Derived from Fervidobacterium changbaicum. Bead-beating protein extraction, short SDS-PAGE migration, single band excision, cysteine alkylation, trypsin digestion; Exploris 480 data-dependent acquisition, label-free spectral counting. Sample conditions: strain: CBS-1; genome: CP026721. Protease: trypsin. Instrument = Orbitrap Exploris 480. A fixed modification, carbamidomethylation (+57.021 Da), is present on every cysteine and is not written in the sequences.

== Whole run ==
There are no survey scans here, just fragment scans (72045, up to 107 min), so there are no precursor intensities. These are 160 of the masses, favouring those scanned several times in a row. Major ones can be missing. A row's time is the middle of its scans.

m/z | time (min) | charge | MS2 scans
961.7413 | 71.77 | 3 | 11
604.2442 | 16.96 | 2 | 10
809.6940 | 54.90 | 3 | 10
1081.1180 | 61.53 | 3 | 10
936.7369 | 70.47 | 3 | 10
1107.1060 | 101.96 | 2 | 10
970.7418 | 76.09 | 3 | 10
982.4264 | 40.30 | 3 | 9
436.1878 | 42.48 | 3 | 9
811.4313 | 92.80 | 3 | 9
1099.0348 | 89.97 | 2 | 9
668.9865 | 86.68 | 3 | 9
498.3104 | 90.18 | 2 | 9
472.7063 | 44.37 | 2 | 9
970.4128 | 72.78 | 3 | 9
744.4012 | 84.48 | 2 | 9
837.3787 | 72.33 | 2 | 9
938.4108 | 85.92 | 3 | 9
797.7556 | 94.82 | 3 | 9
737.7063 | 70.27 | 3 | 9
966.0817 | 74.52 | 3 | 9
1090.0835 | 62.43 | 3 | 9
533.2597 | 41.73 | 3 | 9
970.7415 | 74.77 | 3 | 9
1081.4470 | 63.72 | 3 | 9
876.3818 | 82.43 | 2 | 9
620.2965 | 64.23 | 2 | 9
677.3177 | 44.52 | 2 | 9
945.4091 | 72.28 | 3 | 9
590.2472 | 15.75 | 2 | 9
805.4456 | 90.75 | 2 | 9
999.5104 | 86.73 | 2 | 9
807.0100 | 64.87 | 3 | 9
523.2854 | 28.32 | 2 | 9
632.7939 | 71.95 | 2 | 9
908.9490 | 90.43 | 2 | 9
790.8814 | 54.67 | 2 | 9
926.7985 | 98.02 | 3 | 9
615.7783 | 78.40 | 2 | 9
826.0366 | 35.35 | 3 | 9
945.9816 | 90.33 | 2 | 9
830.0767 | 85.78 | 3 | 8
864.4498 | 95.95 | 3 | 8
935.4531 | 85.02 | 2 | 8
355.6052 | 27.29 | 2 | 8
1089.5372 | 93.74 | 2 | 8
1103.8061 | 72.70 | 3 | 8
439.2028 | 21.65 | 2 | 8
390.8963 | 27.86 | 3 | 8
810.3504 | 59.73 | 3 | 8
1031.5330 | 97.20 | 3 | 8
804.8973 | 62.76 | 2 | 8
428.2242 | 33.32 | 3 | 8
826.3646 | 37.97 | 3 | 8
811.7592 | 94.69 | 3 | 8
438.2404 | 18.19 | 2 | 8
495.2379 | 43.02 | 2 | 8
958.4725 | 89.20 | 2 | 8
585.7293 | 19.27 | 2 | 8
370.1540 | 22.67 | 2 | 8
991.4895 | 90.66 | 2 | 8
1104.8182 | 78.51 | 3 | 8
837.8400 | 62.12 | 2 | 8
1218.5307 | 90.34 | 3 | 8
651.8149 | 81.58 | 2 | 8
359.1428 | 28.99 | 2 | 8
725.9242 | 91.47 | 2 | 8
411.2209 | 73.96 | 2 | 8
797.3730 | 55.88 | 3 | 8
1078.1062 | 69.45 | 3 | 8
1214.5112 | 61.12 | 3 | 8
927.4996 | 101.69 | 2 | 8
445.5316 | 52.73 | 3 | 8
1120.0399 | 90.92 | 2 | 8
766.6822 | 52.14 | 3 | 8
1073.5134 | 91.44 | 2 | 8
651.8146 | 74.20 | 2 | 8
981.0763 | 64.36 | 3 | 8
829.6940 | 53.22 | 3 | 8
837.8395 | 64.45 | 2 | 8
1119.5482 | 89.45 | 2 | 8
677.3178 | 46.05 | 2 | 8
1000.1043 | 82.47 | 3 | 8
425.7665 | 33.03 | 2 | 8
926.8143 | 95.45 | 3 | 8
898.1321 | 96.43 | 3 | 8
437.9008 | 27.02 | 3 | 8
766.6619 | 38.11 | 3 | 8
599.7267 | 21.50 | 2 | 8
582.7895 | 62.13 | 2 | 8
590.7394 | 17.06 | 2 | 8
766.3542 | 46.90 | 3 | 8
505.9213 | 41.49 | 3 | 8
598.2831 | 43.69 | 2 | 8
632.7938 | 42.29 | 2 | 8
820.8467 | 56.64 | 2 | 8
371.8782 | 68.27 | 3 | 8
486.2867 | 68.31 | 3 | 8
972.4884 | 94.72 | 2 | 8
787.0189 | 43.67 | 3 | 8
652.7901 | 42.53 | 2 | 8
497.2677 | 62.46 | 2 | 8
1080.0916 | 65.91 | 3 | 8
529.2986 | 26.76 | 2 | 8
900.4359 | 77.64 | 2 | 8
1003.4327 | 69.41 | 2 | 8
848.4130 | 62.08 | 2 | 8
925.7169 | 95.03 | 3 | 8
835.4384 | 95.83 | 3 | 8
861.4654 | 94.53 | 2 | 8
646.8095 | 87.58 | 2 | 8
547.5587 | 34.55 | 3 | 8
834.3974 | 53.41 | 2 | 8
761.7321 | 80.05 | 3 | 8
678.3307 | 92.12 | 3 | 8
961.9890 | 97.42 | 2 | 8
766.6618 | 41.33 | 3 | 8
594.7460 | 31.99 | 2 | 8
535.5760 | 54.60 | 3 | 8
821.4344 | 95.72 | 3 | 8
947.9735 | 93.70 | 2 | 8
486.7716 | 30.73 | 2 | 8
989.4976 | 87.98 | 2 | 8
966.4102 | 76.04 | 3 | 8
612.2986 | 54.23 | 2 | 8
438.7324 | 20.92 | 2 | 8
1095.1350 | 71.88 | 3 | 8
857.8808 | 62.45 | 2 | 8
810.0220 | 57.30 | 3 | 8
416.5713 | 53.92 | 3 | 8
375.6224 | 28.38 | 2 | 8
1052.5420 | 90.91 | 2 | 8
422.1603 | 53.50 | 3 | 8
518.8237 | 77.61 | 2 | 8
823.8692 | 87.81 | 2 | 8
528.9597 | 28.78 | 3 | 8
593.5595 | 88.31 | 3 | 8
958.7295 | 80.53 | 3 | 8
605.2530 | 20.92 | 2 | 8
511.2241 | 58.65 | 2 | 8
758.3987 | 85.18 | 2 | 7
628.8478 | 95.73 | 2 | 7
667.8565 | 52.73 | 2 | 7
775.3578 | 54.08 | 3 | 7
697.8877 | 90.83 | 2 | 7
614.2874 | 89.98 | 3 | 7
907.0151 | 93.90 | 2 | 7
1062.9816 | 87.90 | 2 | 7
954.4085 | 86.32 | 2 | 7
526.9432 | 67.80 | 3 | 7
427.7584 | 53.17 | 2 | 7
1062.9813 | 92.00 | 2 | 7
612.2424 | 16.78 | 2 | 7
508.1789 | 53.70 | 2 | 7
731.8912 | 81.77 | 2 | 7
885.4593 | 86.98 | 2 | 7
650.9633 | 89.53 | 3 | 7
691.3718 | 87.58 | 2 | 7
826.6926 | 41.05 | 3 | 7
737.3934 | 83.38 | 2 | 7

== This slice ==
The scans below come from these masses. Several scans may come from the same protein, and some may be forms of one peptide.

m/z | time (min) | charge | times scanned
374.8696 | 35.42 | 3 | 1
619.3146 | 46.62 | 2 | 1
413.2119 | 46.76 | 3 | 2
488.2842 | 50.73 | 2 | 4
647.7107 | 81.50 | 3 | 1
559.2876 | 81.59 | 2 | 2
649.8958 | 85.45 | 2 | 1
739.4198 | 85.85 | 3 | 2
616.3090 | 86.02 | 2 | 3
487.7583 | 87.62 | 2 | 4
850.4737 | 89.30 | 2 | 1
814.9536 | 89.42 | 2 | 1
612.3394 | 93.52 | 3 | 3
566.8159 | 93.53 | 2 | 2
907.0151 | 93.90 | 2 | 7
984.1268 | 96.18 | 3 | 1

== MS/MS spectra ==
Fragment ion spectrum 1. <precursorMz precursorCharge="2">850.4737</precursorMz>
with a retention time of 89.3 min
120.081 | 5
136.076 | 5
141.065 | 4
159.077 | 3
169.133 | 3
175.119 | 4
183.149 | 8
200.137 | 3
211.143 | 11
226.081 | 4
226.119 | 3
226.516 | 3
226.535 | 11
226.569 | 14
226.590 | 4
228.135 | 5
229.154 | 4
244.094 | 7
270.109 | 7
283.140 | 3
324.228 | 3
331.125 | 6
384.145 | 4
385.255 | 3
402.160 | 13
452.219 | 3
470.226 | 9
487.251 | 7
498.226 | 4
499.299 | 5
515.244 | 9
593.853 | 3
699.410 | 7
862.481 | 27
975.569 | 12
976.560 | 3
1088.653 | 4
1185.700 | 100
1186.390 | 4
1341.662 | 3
Peak assignments: 175.119: y1 +R | 385.255: y3 +PL | 499.299: y4 +N | 699.410: y6 +TV | 862.481: y7 +Y | 975.569: y8 +I | 1088.653: y9 +L | 1185.700: y10 +P | 159.077: b2 +AS | 402.160: b4 +EN | 515.244: b5 +L | 141.065: b2-H2O | 270.109: b3-H2O | 384.145: b4-H2O | 498.226: b5-NH3 | 487.251: a5 | 183.149: int LP-CO | 200.137: int NL-CO | 211.143: int LP | 226.081: int EN-H2O | 228.135: int NL | 244.094: int EN | 324.228: int LPL | 331.125: int SEN | 136.076: immonium Y
Best candidate: ASENLPLIYTVNPLR (very strong)

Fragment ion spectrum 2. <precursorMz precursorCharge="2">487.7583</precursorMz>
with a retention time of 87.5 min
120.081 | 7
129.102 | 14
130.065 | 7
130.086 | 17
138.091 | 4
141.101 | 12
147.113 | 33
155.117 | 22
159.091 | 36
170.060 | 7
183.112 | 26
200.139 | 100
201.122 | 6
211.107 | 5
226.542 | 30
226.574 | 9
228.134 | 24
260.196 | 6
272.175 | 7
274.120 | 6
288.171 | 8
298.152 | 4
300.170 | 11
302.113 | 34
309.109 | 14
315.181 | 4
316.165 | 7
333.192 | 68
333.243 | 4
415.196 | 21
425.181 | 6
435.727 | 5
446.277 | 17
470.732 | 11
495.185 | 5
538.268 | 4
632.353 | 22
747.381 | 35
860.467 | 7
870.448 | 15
Peak assignments: 147.113: y1 +K | 333.192: y2 +W | 446.277: y3 +L | 632.353: y4 +W | 747.381: y5 +D | 860.467: y6 +L | 228.134: b2 +NL | 129.102: y1-H2O | 130.086: y1-NH3 | 315.181: y2-H2O | 316.165: y2-NH3 | 211.107: b2-NH3 | 200.139: a2 | 272.175: int WL-CO | 274.120: int DW-CO | 300.170: int WL | 302.113: int DW | 415.196: int LDW | 159.091: immonium W
Best candidate: NLDWLWK (very strong)

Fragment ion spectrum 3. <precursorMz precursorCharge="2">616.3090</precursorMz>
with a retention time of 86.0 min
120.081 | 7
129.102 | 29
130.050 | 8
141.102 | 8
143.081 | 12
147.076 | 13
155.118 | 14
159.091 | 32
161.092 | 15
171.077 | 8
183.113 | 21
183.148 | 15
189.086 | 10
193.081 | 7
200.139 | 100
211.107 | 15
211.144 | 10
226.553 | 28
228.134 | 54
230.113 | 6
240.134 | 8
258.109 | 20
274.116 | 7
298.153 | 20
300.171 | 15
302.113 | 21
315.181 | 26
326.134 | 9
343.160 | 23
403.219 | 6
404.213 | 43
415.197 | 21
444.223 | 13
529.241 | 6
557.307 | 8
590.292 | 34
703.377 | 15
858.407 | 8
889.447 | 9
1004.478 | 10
Relative to scan 2, this peptide measures about 257.10 Da heavier. Recurring here: scan 2's b2. Moved by the same mass: scan 2's y1 to 404.213 (y3 here), y2 to 590.292 (y4 here), y3 to 703.377 (y5 here), y4 to 889.447 (y6 here), y5 to 1004.478 (y7 here).
Peak assignments: 147.076: y1 +Q | 404.213: y3 +KE | 590.292: y4 +W | 703.377: y5 +L | 889.447: y6 +W | 1004.478: y7 +D | 228.134: b2 +NL | 343.160: b3 +D | 529.241: b4 +W | 130.050: y1-NH3 | 258.109: y2-H2O | 211.107: b2-NH3 | 326.134: b3-NH3 | 200.139: a2 | 274.116: int DW-CO | 300.171: int WL | 302.113: int DW | 315.181: int WK | 415.197: int LDW | 444.223: int WKE | 557.307: int LWKE | 159.091: immonium W
Best candidate: NLDWLWKEQ (very strong)

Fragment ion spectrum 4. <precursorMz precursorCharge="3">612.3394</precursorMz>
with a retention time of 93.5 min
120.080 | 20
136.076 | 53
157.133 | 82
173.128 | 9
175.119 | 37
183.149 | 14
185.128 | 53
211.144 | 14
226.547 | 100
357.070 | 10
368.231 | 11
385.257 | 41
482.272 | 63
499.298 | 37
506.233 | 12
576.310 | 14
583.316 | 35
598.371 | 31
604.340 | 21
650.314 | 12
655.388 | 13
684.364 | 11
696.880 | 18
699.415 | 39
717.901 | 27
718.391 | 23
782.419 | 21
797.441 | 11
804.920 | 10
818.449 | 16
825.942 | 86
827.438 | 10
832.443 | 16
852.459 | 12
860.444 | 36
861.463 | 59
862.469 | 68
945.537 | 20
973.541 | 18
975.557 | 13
Compared with scan 1, the neutral mass is about 135.06 Da heavier. Shared peaks include scan 1's y1, y3, y4, y6, y7 and y8. Moved by the same mass: scan 1's b5 to 650.314 (b6 here).
Peak assignments: 175.119: y1 +R | 385.257: y3 +PL | 499.298: y4 +N | 598.371: y5 +V | 699.415: y6 +T | 862.469: y7 +Y | 975.557: y8 +I | 782.419: y13++ | 825.942: y14++ +S | 861.463: y15++ +A | 185.128: b2 +LA | 650.314: b6 | 860.444: b8 +PL | 973.541: b9 +I | 368.231: y3-NH3 | 482.272: y4-NH3 | 852.459: y15-H2O++ | 157.133: a2 | 945.537: a9 | 183.149: int LP-CO | 211.144: int LP | 136.076: immonium Y
Best candidate: LASENLPLIYTVNPLR and a sodium ion in place of a proton (+21.982 Da), position not fixed by the fragments (strong)

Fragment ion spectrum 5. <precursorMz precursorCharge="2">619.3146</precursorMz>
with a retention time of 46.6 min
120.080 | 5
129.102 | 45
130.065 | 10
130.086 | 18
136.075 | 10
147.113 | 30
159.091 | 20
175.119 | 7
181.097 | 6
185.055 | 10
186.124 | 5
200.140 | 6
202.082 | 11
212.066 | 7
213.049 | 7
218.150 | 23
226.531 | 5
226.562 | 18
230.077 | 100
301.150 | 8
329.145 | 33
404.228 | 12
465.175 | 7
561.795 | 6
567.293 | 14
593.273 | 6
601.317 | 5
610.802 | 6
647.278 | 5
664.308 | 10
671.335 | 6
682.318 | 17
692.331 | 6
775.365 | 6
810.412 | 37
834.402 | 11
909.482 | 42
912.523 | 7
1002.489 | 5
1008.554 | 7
Peak assignments: 147.113: y1 +K | 218.150: y2 +A | 404.228: y3 +W | 567.293: y4 +Y | 682.318: y5 +D | 810.412: y6 +K | 909.482: y7 +V | 1008.554: y8 +V | 561.795: y9++ +N | 230.077: b2 +DN | 329.145: b3 +V | 671.335: b6 +VKD | 834.402: b7 +Y | 129.102: y1-H2O | 130.086: y1-NH3 | 200.140: y2-H2O | 664.308: y5-H2O | 212.066: b2-H2O | 213.049: b2-NH3 | 202.082: a2 | 301.150: a3 | 610.802: p-NH3++ | 465.175: int DYW | 593.273: int KDYW | 136.075: immonium Y | 159.091: immonium W
Best candidate: DNVVKDYWAK (very strong)

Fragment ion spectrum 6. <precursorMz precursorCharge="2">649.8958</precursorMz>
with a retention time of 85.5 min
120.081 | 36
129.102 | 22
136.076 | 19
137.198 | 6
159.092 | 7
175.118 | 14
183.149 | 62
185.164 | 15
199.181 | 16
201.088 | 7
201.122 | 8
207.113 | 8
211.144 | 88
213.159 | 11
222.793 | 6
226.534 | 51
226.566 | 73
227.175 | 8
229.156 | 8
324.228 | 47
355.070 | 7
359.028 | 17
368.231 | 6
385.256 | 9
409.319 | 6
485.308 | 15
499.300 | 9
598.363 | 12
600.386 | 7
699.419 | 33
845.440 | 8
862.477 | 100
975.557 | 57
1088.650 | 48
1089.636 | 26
Compared with scan 1, the neutral mass is about 401.16 Da lighter. The peaks in common include that scan's y1, y3, y4, y6, y7, y8 and y9.
Peak assignments: 175.118: y1 +R | 385.256: y3 +PL | 499.300: y4 +N | 598.363: y5 +V | 699.419: y6 +T | 862.477: y7 +Y | 975.557: y8 +I | 1088.650: y9 +L | 211.144: b2 +LP | 324.228: b3 +L | 600.386: b5 +IY | 368.231: y3-NH3 | 845.440: y7-NH3 | 183.149: a2 | 199.181: int LI-CO | 201.122: int TV | 227.175: int LI | 136.076: immonium Y
Best candidate: LPLIYTVNPLR (very strong)

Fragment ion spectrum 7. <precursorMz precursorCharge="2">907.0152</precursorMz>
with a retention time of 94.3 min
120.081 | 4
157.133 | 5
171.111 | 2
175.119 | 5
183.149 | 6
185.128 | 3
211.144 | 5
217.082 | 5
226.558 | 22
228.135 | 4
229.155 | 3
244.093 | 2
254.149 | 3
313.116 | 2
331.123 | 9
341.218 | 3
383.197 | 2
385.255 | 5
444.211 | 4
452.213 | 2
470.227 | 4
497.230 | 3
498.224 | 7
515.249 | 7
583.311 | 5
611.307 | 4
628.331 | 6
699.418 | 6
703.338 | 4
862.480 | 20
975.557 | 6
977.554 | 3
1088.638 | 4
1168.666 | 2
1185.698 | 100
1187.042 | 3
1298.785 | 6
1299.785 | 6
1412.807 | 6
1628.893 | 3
Against scan 4, this peptide measures about 21.98 Da lighter. Recurring here: that scan's b2, y1, y3, y6, y7 and y8. Moved by the same mass: that scan's b6 to 628.331.
Peak assignments: 175.119: y1 +R | 385.255: y3 +PL | 699.418: y6 +TVN | 862.480: y7 +Y | 975.557: y8 +I | 1088.638: y9 +L | 1185.698: y10 +P | 1298.785: y11 +L | 1412.807: y12 +N | 1628.893: y14 +SE | 185.128: b2 +LA | 515.249: b5 +SEN | 628.331: b6 +L | 1168.666: y10-NH3 | 254.149: b3-H2O | 383.197: b4-H2O | 497.230: b5-H2O | 498.224: b5-NH3 | 611.307: b6-NH3 | 157.133: a2 | 183.149: int LP-CO | 211.144: int LP | 217.082: int SE | 228.135: int NL | 244.093: int EN | 313.116: int SEN-H2O | 331.123: int SEN | 444.211: int SENL | 1299.785: y11 isotope
Best candidate: LASENLPLIYTVNPLR (very strong)

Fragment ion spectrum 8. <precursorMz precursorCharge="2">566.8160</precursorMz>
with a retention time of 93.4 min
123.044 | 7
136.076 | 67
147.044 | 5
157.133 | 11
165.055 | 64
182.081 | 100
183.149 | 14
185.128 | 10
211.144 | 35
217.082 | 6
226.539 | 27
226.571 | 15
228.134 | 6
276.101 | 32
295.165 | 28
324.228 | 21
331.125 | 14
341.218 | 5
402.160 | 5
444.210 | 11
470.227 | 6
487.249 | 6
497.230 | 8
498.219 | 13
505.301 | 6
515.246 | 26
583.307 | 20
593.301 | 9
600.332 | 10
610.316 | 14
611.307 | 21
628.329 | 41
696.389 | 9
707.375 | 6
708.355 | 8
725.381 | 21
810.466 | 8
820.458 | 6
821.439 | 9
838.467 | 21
Peak assignments: 182.081: y1 +Y | 295.165: y2 +I | 505.301: y4 +PL | 185.128: b2 +LA | 515.246: b5 +SEN | 628.329: b6 +I | 725.381: b7 +P | 838.467: b8 +L | 497.230: b5-H2O | 498.219: b5-NH3 | 610.316: b6-H2O | 611.307: b6-NH3 | 707.375: b7-H2O | 708.355: b7-NH3 | 820.458: b8-H2O | 821.439: b8-NH3 | 157.133: a2 | 487.249: a5 | 600.332: a6 | 810.466: a8 | 183.149: int IP-CO | 211.144: int IP | 217.082: int SE | 228.134: int NI | 324.228: int IPL | 331.125: int SEN | 402.160: int ASEN | 444.210: int SENI | 136.076: immonium Y
Best candidate: LASENIPLIY (weak) or LASENLPLIY (weak)

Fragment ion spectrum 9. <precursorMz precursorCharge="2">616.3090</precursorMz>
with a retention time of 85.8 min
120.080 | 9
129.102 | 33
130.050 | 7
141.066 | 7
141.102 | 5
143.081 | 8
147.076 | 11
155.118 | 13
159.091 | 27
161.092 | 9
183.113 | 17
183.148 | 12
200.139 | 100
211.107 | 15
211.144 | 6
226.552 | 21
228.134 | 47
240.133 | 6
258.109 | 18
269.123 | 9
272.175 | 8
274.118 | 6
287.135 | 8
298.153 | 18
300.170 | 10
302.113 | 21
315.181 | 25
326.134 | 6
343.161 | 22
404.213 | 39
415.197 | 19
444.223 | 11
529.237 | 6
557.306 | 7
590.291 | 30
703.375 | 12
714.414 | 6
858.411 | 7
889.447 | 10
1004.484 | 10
The same precursor as scan 3 and at about the same time. The peaks in common include scan 3's b3, b4, y1, y3, y4, y5, y6 and y7.
Peak assignments: 147.076: y1 +Q | 404.213: y3 +KE | 590.291: y4 +W | 703.375: y5 +L | 889.447: y6 +W | 1004.484: y7 +D | 228.134: b2 +NL | 343.161: b3 +D | 529.237: b4 +W | 130.050: y1-NH3 | 258.109: y2-H2O | 287.135: y4-NH3++ | 211.107: b2-NH3 | 326.134: b3-NH3 | 200.139: a2 | 272.175: int WL-CO | 274.118: int DW-CO | 300.170: int WL | 302.113: int DW | 315.181: int WK | 415.197: int LDW | 444.223: int WKE | 557.306: int LWKE | 159.091: immonium W
Best candidate: NLDWLWKEQ (very strong)

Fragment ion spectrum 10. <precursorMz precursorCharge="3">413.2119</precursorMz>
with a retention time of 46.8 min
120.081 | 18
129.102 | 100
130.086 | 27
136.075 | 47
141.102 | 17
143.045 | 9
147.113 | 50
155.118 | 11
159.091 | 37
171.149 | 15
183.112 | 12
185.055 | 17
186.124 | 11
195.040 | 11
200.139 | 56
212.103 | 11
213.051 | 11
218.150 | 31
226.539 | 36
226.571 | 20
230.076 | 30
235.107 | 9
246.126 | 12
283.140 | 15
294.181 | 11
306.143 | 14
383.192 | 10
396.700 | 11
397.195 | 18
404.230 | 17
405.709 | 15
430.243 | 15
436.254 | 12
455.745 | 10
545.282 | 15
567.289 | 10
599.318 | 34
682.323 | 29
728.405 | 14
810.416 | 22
The same neutral mass as scan 5, at another charge and at about the same time. Shared peaks include scan 5's b2, y1, y2, y3, y4, y5 and y6.
Peak assignments: 147.113: y1 +K | 218.150: y2 +A | 404.230: y3 +W | 567.289: y4 +Y | 682.323: y5 +D | 810.416: y6 +K | 405.709: y6++ | 230.076: b2 +DN | 129.102: y1-H2O | 130.086: y1-NH3 | 200.139: y2-H2O | 396.700: y6-H2O++ | 397.195: y6-NH3++ | 213.051: b2-NH3 | 136.075: immonium Y | 159.091: immonium W
Best candidate: DNVVKDYWAK (very strong)

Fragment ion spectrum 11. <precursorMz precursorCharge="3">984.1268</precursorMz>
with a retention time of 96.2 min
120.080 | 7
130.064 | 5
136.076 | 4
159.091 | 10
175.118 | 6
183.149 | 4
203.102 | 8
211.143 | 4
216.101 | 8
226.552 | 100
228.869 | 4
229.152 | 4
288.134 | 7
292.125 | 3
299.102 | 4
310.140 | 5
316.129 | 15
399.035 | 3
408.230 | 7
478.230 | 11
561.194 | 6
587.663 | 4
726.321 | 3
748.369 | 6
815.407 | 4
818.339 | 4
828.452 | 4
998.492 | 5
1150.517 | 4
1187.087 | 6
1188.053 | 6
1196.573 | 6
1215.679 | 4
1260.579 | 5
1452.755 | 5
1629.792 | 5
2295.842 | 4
Peak assignments: -
Best candidate: unidentified

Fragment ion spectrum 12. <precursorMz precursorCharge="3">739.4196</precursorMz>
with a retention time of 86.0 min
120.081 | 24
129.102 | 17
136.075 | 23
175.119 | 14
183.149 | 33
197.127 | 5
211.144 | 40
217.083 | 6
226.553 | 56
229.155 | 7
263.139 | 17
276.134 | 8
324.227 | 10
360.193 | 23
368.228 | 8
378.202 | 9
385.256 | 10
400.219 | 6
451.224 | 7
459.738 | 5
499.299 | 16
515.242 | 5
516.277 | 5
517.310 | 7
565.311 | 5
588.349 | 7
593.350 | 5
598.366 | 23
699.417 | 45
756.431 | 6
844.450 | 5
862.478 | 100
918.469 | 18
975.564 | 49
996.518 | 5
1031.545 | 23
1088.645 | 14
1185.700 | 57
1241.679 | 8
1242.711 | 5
Compared with scan 7, this peptide measures about 403.22 Da heavier. Shared peaks include that scan's y1, y3, y6, y7, y8, y9 and y10. Shifted by that mass: that scan's b2 to 588.349 (b5 here), b5 to 918.469 (b8 here), b6 to 1031.545 (b9 here).
Peak assignments: 175.119: y1 +R | 385.256: y3 +PL | 499.299: y4 +N | 598.366: y5 +V | 699.417: y6 +T | 862.478: y7 +Y | 975.564: y8 +I | 1088.645: y9 +L | 1185.700: y10 +P | 593.350: y10++ | 276.134: b2 +FQ | 517.310: b4 +KL | 588.349: b5 +A | 918.469: b8 +SEN | 459.738: b8++ | 1031.545: b9 +L | 516.277: b9++ | 1241.679: b11 +PL | 368.228: y3-NH3 | 451.224: b8-NH3++ | 183.149: int LP-CO | 211.144: int LP | 217.083: int SE | 324.227: int LPL | 360.193: int IYT-H2O | 378.202: int IYT | 120.081: immonium F | 136.075: immonium Y
Best candidate: FQKLASENLPLIYTVNPLR (very strong)

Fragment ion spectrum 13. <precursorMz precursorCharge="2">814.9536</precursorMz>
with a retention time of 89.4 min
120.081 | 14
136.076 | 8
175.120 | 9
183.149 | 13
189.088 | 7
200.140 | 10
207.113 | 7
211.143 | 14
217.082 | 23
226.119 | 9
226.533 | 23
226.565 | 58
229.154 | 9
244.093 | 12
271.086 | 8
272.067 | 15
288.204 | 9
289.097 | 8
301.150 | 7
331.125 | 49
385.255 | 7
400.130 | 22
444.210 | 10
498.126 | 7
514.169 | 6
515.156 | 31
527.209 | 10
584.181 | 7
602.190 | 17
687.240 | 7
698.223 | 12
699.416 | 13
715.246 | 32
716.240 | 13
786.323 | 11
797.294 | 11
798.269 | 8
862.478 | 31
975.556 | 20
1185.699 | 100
Compared with scan 1, this peptide measures about 71.04 Da lighter. Recurring here: scan 1's y1, y3, y6, y7, y8 and y10. Shifted by that mass: that scan's b4 to 331.125 (b3 here), b5 to 444.210 (b4 here).
Peak assignments: 175.120: y1 +R | 288.204: y2 +L | 385.255: y3 +P | 699.416: y6 +TVN | 862.478: y7 +Y | 975.556: y8 +I | 1185.699: y10 +PL | 217.082: b2 +SE | 331.125: b3 +N | 444.210: b4 +L | 189.088: a2 | 183.149: int LP-CO | 211.143: int LP | 244.093: int EN | 136.076: immonium Y
Best candidate: SENLPLIYTVNPLR (very strong)

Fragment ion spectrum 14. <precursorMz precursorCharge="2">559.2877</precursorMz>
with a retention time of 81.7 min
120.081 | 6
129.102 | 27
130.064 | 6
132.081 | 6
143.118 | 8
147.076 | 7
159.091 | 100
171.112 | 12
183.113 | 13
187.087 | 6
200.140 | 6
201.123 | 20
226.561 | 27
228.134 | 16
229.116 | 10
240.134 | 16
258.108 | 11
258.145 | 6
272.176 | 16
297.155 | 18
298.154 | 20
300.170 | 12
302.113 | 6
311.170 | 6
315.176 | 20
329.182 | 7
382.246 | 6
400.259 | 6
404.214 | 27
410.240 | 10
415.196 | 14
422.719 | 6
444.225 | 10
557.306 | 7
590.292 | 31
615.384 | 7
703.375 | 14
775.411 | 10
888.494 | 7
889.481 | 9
Relative to scan 3, this peptide measures about 114.04 Da lighter. Shared peaks include scan 3's y1, y3, y4 and y5. Moved by the same mass: that scan's b3 to 229.116 (b2 here), b4 to 415.196 (b3 here).
Peak assignments: 147.076: y1 +Q | 404.214: y3 +KE | 590.292: y4 +W | 703.375: y5 +L | 229.116: b2 +LD | 415.196: b3 +W | 258.108: y2-H2O | 201.123: a2 | 240.134: int KE-H2O | 258.145: int KE | 272.176: int WL-CO | 300.170: int WL | 302.113: int DW | 444.225: int WKE | 557.306: int LWKE | 159.091: immonium W
Best candidate: LDWLWKEQ (very strong)

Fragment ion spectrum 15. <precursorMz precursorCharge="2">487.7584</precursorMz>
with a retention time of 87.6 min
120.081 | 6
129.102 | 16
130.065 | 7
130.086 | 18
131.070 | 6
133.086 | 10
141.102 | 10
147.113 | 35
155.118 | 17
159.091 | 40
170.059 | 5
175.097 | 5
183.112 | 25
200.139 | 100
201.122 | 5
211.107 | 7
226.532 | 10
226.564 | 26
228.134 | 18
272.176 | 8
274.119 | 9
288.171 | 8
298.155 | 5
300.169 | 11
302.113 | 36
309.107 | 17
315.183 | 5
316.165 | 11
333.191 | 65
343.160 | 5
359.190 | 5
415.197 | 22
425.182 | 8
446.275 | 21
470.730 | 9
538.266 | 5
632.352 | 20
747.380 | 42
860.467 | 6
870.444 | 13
Same precursor as scan 2 and at about the same time. The peaks in common include scan 2's b2, y1, y2, y3, y4, y5 and y6.
Peak assignments: 147.113: y1 +K | 333.191: y2 +W | 446.275: y3 +L | 632.352: y4 +W | 747.380: y5 +D | 860.467: y6 +L | 228.134: b2 +NL | 343.160: b3 +D | 129.102: y1-H2O | 130.086: y1-NH3 | 315.183: y2-H2O | 316.165: y2-NH3 | 211.107: b2-NH3 | 200.139: a2 | 272.176: int WL-CO | 274.119: int DW-CO | 300.169: int WL | 302.113: int DW | 415.197: int LDW | 159.091: immonium W
Best candidate: NLDWLWK (very strong)

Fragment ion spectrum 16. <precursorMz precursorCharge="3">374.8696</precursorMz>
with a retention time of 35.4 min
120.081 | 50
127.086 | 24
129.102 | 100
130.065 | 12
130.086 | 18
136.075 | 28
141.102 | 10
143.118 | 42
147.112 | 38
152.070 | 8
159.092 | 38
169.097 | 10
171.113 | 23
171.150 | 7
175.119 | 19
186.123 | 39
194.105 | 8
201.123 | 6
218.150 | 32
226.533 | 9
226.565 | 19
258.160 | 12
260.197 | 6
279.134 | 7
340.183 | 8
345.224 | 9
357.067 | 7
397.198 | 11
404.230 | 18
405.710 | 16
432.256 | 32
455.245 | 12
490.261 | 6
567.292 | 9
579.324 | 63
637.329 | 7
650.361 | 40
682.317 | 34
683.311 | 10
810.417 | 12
Compared with scan 10, this peptide measures about 115.03 Da lighter. Recurring here: that scan's y1, y2, y3, y4, y5, y6 and y6++.
Peak assignments: 147.112: y1 +K | 218.150: y2 +A | 404.230: y3 +W | 567.292: y4 +Y | 682.317: y5 +D | 810.417: y6 +K | 405.710: y6++ | 455.245: y7++ +V | 129.102: y1-H2O | 130.086: y1-NH3 | 201.123: y2-NH3 | 194.105: y3-NH3++ | 397.198: y6-NH3++ | 186.123: a2 | 136.075: immonium Y | 159.092: immonium W
Best candidate: NVVKDYWAK (very strong)

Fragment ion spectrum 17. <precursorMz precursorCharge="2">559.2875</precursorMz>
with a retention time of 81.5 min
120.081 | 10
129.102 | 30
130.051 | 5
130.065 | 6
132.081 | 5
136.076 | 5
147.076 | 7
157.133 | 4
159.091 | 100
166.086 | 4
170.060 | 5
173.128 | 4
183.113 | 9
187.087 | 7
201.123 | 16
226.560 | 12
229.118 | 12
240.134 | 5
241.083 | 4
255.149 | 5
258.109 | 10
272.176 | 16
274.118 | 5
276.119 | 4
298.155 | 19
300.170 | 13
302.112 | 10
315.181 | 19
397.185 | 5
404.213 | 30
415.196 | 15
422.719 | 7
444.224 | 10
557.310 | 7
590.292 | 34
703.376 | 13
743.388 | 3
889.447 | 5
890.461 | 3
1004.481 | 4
Same precursor as scan 14 and at about the same time. Shared peaks include scan 14's b2, b3, y1, y3, y4 and y5.
Peak assignments: 147.076: y1 +Q | 276.119: y2 +E | 404.213: y3 +K | 590.292: y4 +W | 703.376: y5 +L | 1004.481: y7 +DW | 229.118: b2 +LD | 415.196: b3 +W | 130.051: y1-NH3 | 258.109: y2-H2O | 397.185: b3-H2O | 201.123: a2 | 272.176: int WL-CO | 274.118: int DW-CO | 300.170: int WL | 302.112: int DW | 315.181: int WK | 444.224: int WKE | 557.310: int LWKE | 159.091: immonium W
Best candidate: LDWLWKEQ (very strong)

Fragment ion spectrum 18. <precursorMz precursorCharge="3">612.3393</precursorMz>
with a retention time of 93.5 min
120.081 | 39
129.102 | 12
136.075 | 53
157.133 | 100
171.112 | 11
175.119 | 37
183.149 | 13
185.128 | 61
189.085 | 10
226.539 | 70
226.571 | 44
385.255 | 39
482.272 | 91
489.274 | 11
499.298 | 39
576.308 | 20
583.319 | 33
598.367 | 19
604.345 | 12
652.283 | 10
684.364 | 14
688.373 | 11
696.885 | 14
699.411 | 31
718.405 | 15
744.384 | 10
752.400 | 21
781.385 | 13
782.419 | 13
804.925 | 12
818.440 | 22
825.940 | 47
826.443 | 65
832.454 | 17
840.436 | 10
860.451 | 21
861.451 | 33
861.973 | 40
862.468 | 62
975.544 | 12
The same precursor as scan 4 and at about the same time. Shared peaks include scan 4's y4, y5, y6, y7, y8, y13++, y14++ and y15++.
Peak assignments: 175.119: y1 +R | 385.255: y3 +PL | 499.298: y4 +N | 598.367: y5 +V | 699.411: y6 +T | 862.468: y7 +Y | 975.544: y8 +I | 782.419: y13++ | 825.940: y14++ +S | 861.451: y15++ +A | 185.128: b2 +LA | 860.451: b8 | 482.272: y4-NH3 | 157.133: a2 | 832.454: a8 | 136.075: immonium Y | 826.443: y14++ isotope
Best candidate: LASENLPLIYTVNPLR and a sodium ion in place of a proton (+21.982 Da), position not fixed by the fragments (strong)

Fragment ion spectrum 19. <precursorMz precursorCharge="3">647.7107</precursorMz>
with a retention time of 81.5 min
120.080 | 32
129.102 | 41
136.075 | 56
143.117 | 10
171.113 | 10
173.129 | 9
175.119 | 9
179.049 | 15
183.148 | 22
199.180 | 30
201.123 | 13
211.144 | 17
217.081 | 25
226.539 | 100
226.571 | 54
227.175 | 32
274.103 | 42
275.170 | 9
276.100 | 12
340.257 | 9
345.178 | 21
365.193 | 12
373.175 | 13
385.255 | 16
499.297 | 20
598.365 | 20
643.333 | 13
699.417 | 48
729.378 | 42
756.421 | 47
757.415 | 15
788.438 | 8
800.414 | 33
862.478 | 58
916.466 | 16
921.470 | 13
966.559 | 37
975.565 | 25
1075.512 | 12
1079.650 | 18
Relative to scan 7, the neutral mass is about 128.09 Da heavier. The peaks in common include that scan's y1, y3, y6, y7 and y8. Moved by the same mass: that scan's b5 to 643.333 (b6 here), b6 to 756.421 (b7 here).
Peak assignments: 175.119: y1 +R | 385.255: y3 +PL | 499.297: y4 +N | 598.365: y5 +V | 699.417: y6 +T | 862.478: y7 +Y | 975.565: y8 +I | 643.333: b6 | 756.421: b7 +L | 966.559: b9 +PL | 1079.650: b10 +I | 136.075: immonium Y
Best candidate: KLASENLPLIYTVNPLR (very strong)

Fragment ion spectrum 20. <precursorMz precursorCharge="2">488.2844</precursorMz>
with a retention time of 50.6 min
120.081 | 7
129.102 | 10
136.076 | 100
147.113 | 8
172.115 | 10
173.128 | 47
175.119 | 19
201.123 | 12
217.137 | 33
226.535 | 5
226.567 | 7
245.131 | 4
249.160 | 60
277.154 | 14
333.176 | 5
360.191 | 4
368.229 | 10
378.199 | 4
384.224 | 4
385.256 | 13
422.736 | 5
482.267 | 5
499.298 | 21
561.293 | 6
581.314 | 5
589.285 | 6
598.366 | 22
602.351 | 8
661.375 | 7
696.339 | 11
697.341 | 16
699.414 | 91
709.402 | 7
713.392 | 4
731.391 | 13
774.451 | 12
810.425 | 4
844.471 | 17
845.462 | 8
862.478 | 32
Against scan 6, the neutral mass is about 323.22 Da lighter. Recurring here: that scan's y1, y3, y4, y5, y6 and y7.
Peak assignments: 175.119: y1 +R | 385.256: y3 +PL | 499.298: y4 +N | 598.366: y5 +V | 699.414: y6 +T | 862.478: y7 +Y | 277.154: b2 +IY | 378.199: b3 +T | 368.229: y3-NH3 | 482.267: y4-NH3 | 844.471: y7-H2O | 422.736: y7-H2O++ | 360.191: b3-H2O | 249.160: a2 | 173.128: int TV-CO | 201.123: int TV | 136.076: immonium Y
Best candidate: IYTVNPLR (very strong)

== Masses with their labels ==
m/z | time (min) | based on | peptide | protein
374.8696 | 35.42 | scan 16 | NVVKDYWAK | Peptide ABC transporter substrate-binding protein (A0ABX5QSF3)
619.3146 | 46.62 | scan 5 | DNVVKDYWAK | Peptide ABC transporter substrate-binding protein (A0ABX5QSF3)
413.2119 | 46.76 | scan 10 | DNVVKDYWAK | Peptide ABC transporter substrate-binding protein (A0ABX5QSF3)
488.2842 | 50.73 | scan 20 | IYTVNPLR | Peptide ABC transporter substrate-binding protein (A0ABX5QSF3)
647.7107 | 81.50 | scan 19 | KLASENLPLIYTVNPLR | Peptide ABC transporter substrate-binding protein (A0ABX5QSF3)
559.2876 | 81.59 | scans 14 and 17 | LDWLWKEQ | Peptide ABC transporter substrate-binding protein (A0ABX5QSF3)
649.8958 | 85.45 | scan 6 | LPLIYTVNPLR | Peptide ABC transporter substrate-binding protein (A0ABX5QSF3)
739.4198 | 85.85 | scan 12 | FQKLASENLPLIYTVNPLR | Peptide ABC transporter substrate-binding protein (A0ABX5QSF3)
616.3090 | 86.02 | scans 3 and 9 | NLDWLWKEQ | Peptide ABC transporter substrate-binding protein (A0ABX5QSF3)
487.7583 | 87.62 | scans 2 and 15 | NLDWLWK | Peptide ABC transporter substrate-binding protein (A0ABX5QSF3)
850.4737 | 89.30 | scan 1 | ASENLPLIYTVNPLR | Peptide ABC transporter substrate-binding protein (A0ABX5QSF3)
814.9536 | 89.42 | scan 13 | SENLPLIYTVNPLR | Peptide ABC transporter substrate-binding protein (A0ABX5QSF3)
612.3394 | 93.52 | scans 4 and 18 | LASENLPLIYTVNPLR + a sodium ion in place of a proton (+21.982 Da) (site open) | Peptide ABC transporter substrate-binding protein (A0ABX5QSF3)
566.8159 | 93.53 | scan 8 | LASENIPLIY (I or L uncertain) | Peptide ABC transporter substrate-binding protein (A0ABX5QSF3)
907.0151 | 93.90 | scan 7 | LASENLPLIYTVNPLR | Peptide ABC transporter substrate-binding protein (A0ABX5QSF3)
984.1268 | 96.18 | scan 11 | unknown | -

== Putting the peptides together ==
- Scans 1, 2, 3, 4, 5, 6, 7, 8, 9, 10, 12, 13, 14, 15, 16, 17, 18, 19 and 20: 13 peptides of Peptide ABC transporter substrate-binding protein (CBS1_06675, A0ABX5QSF3). These scans cover residues 524-552 and 574-582 of its 582 residues.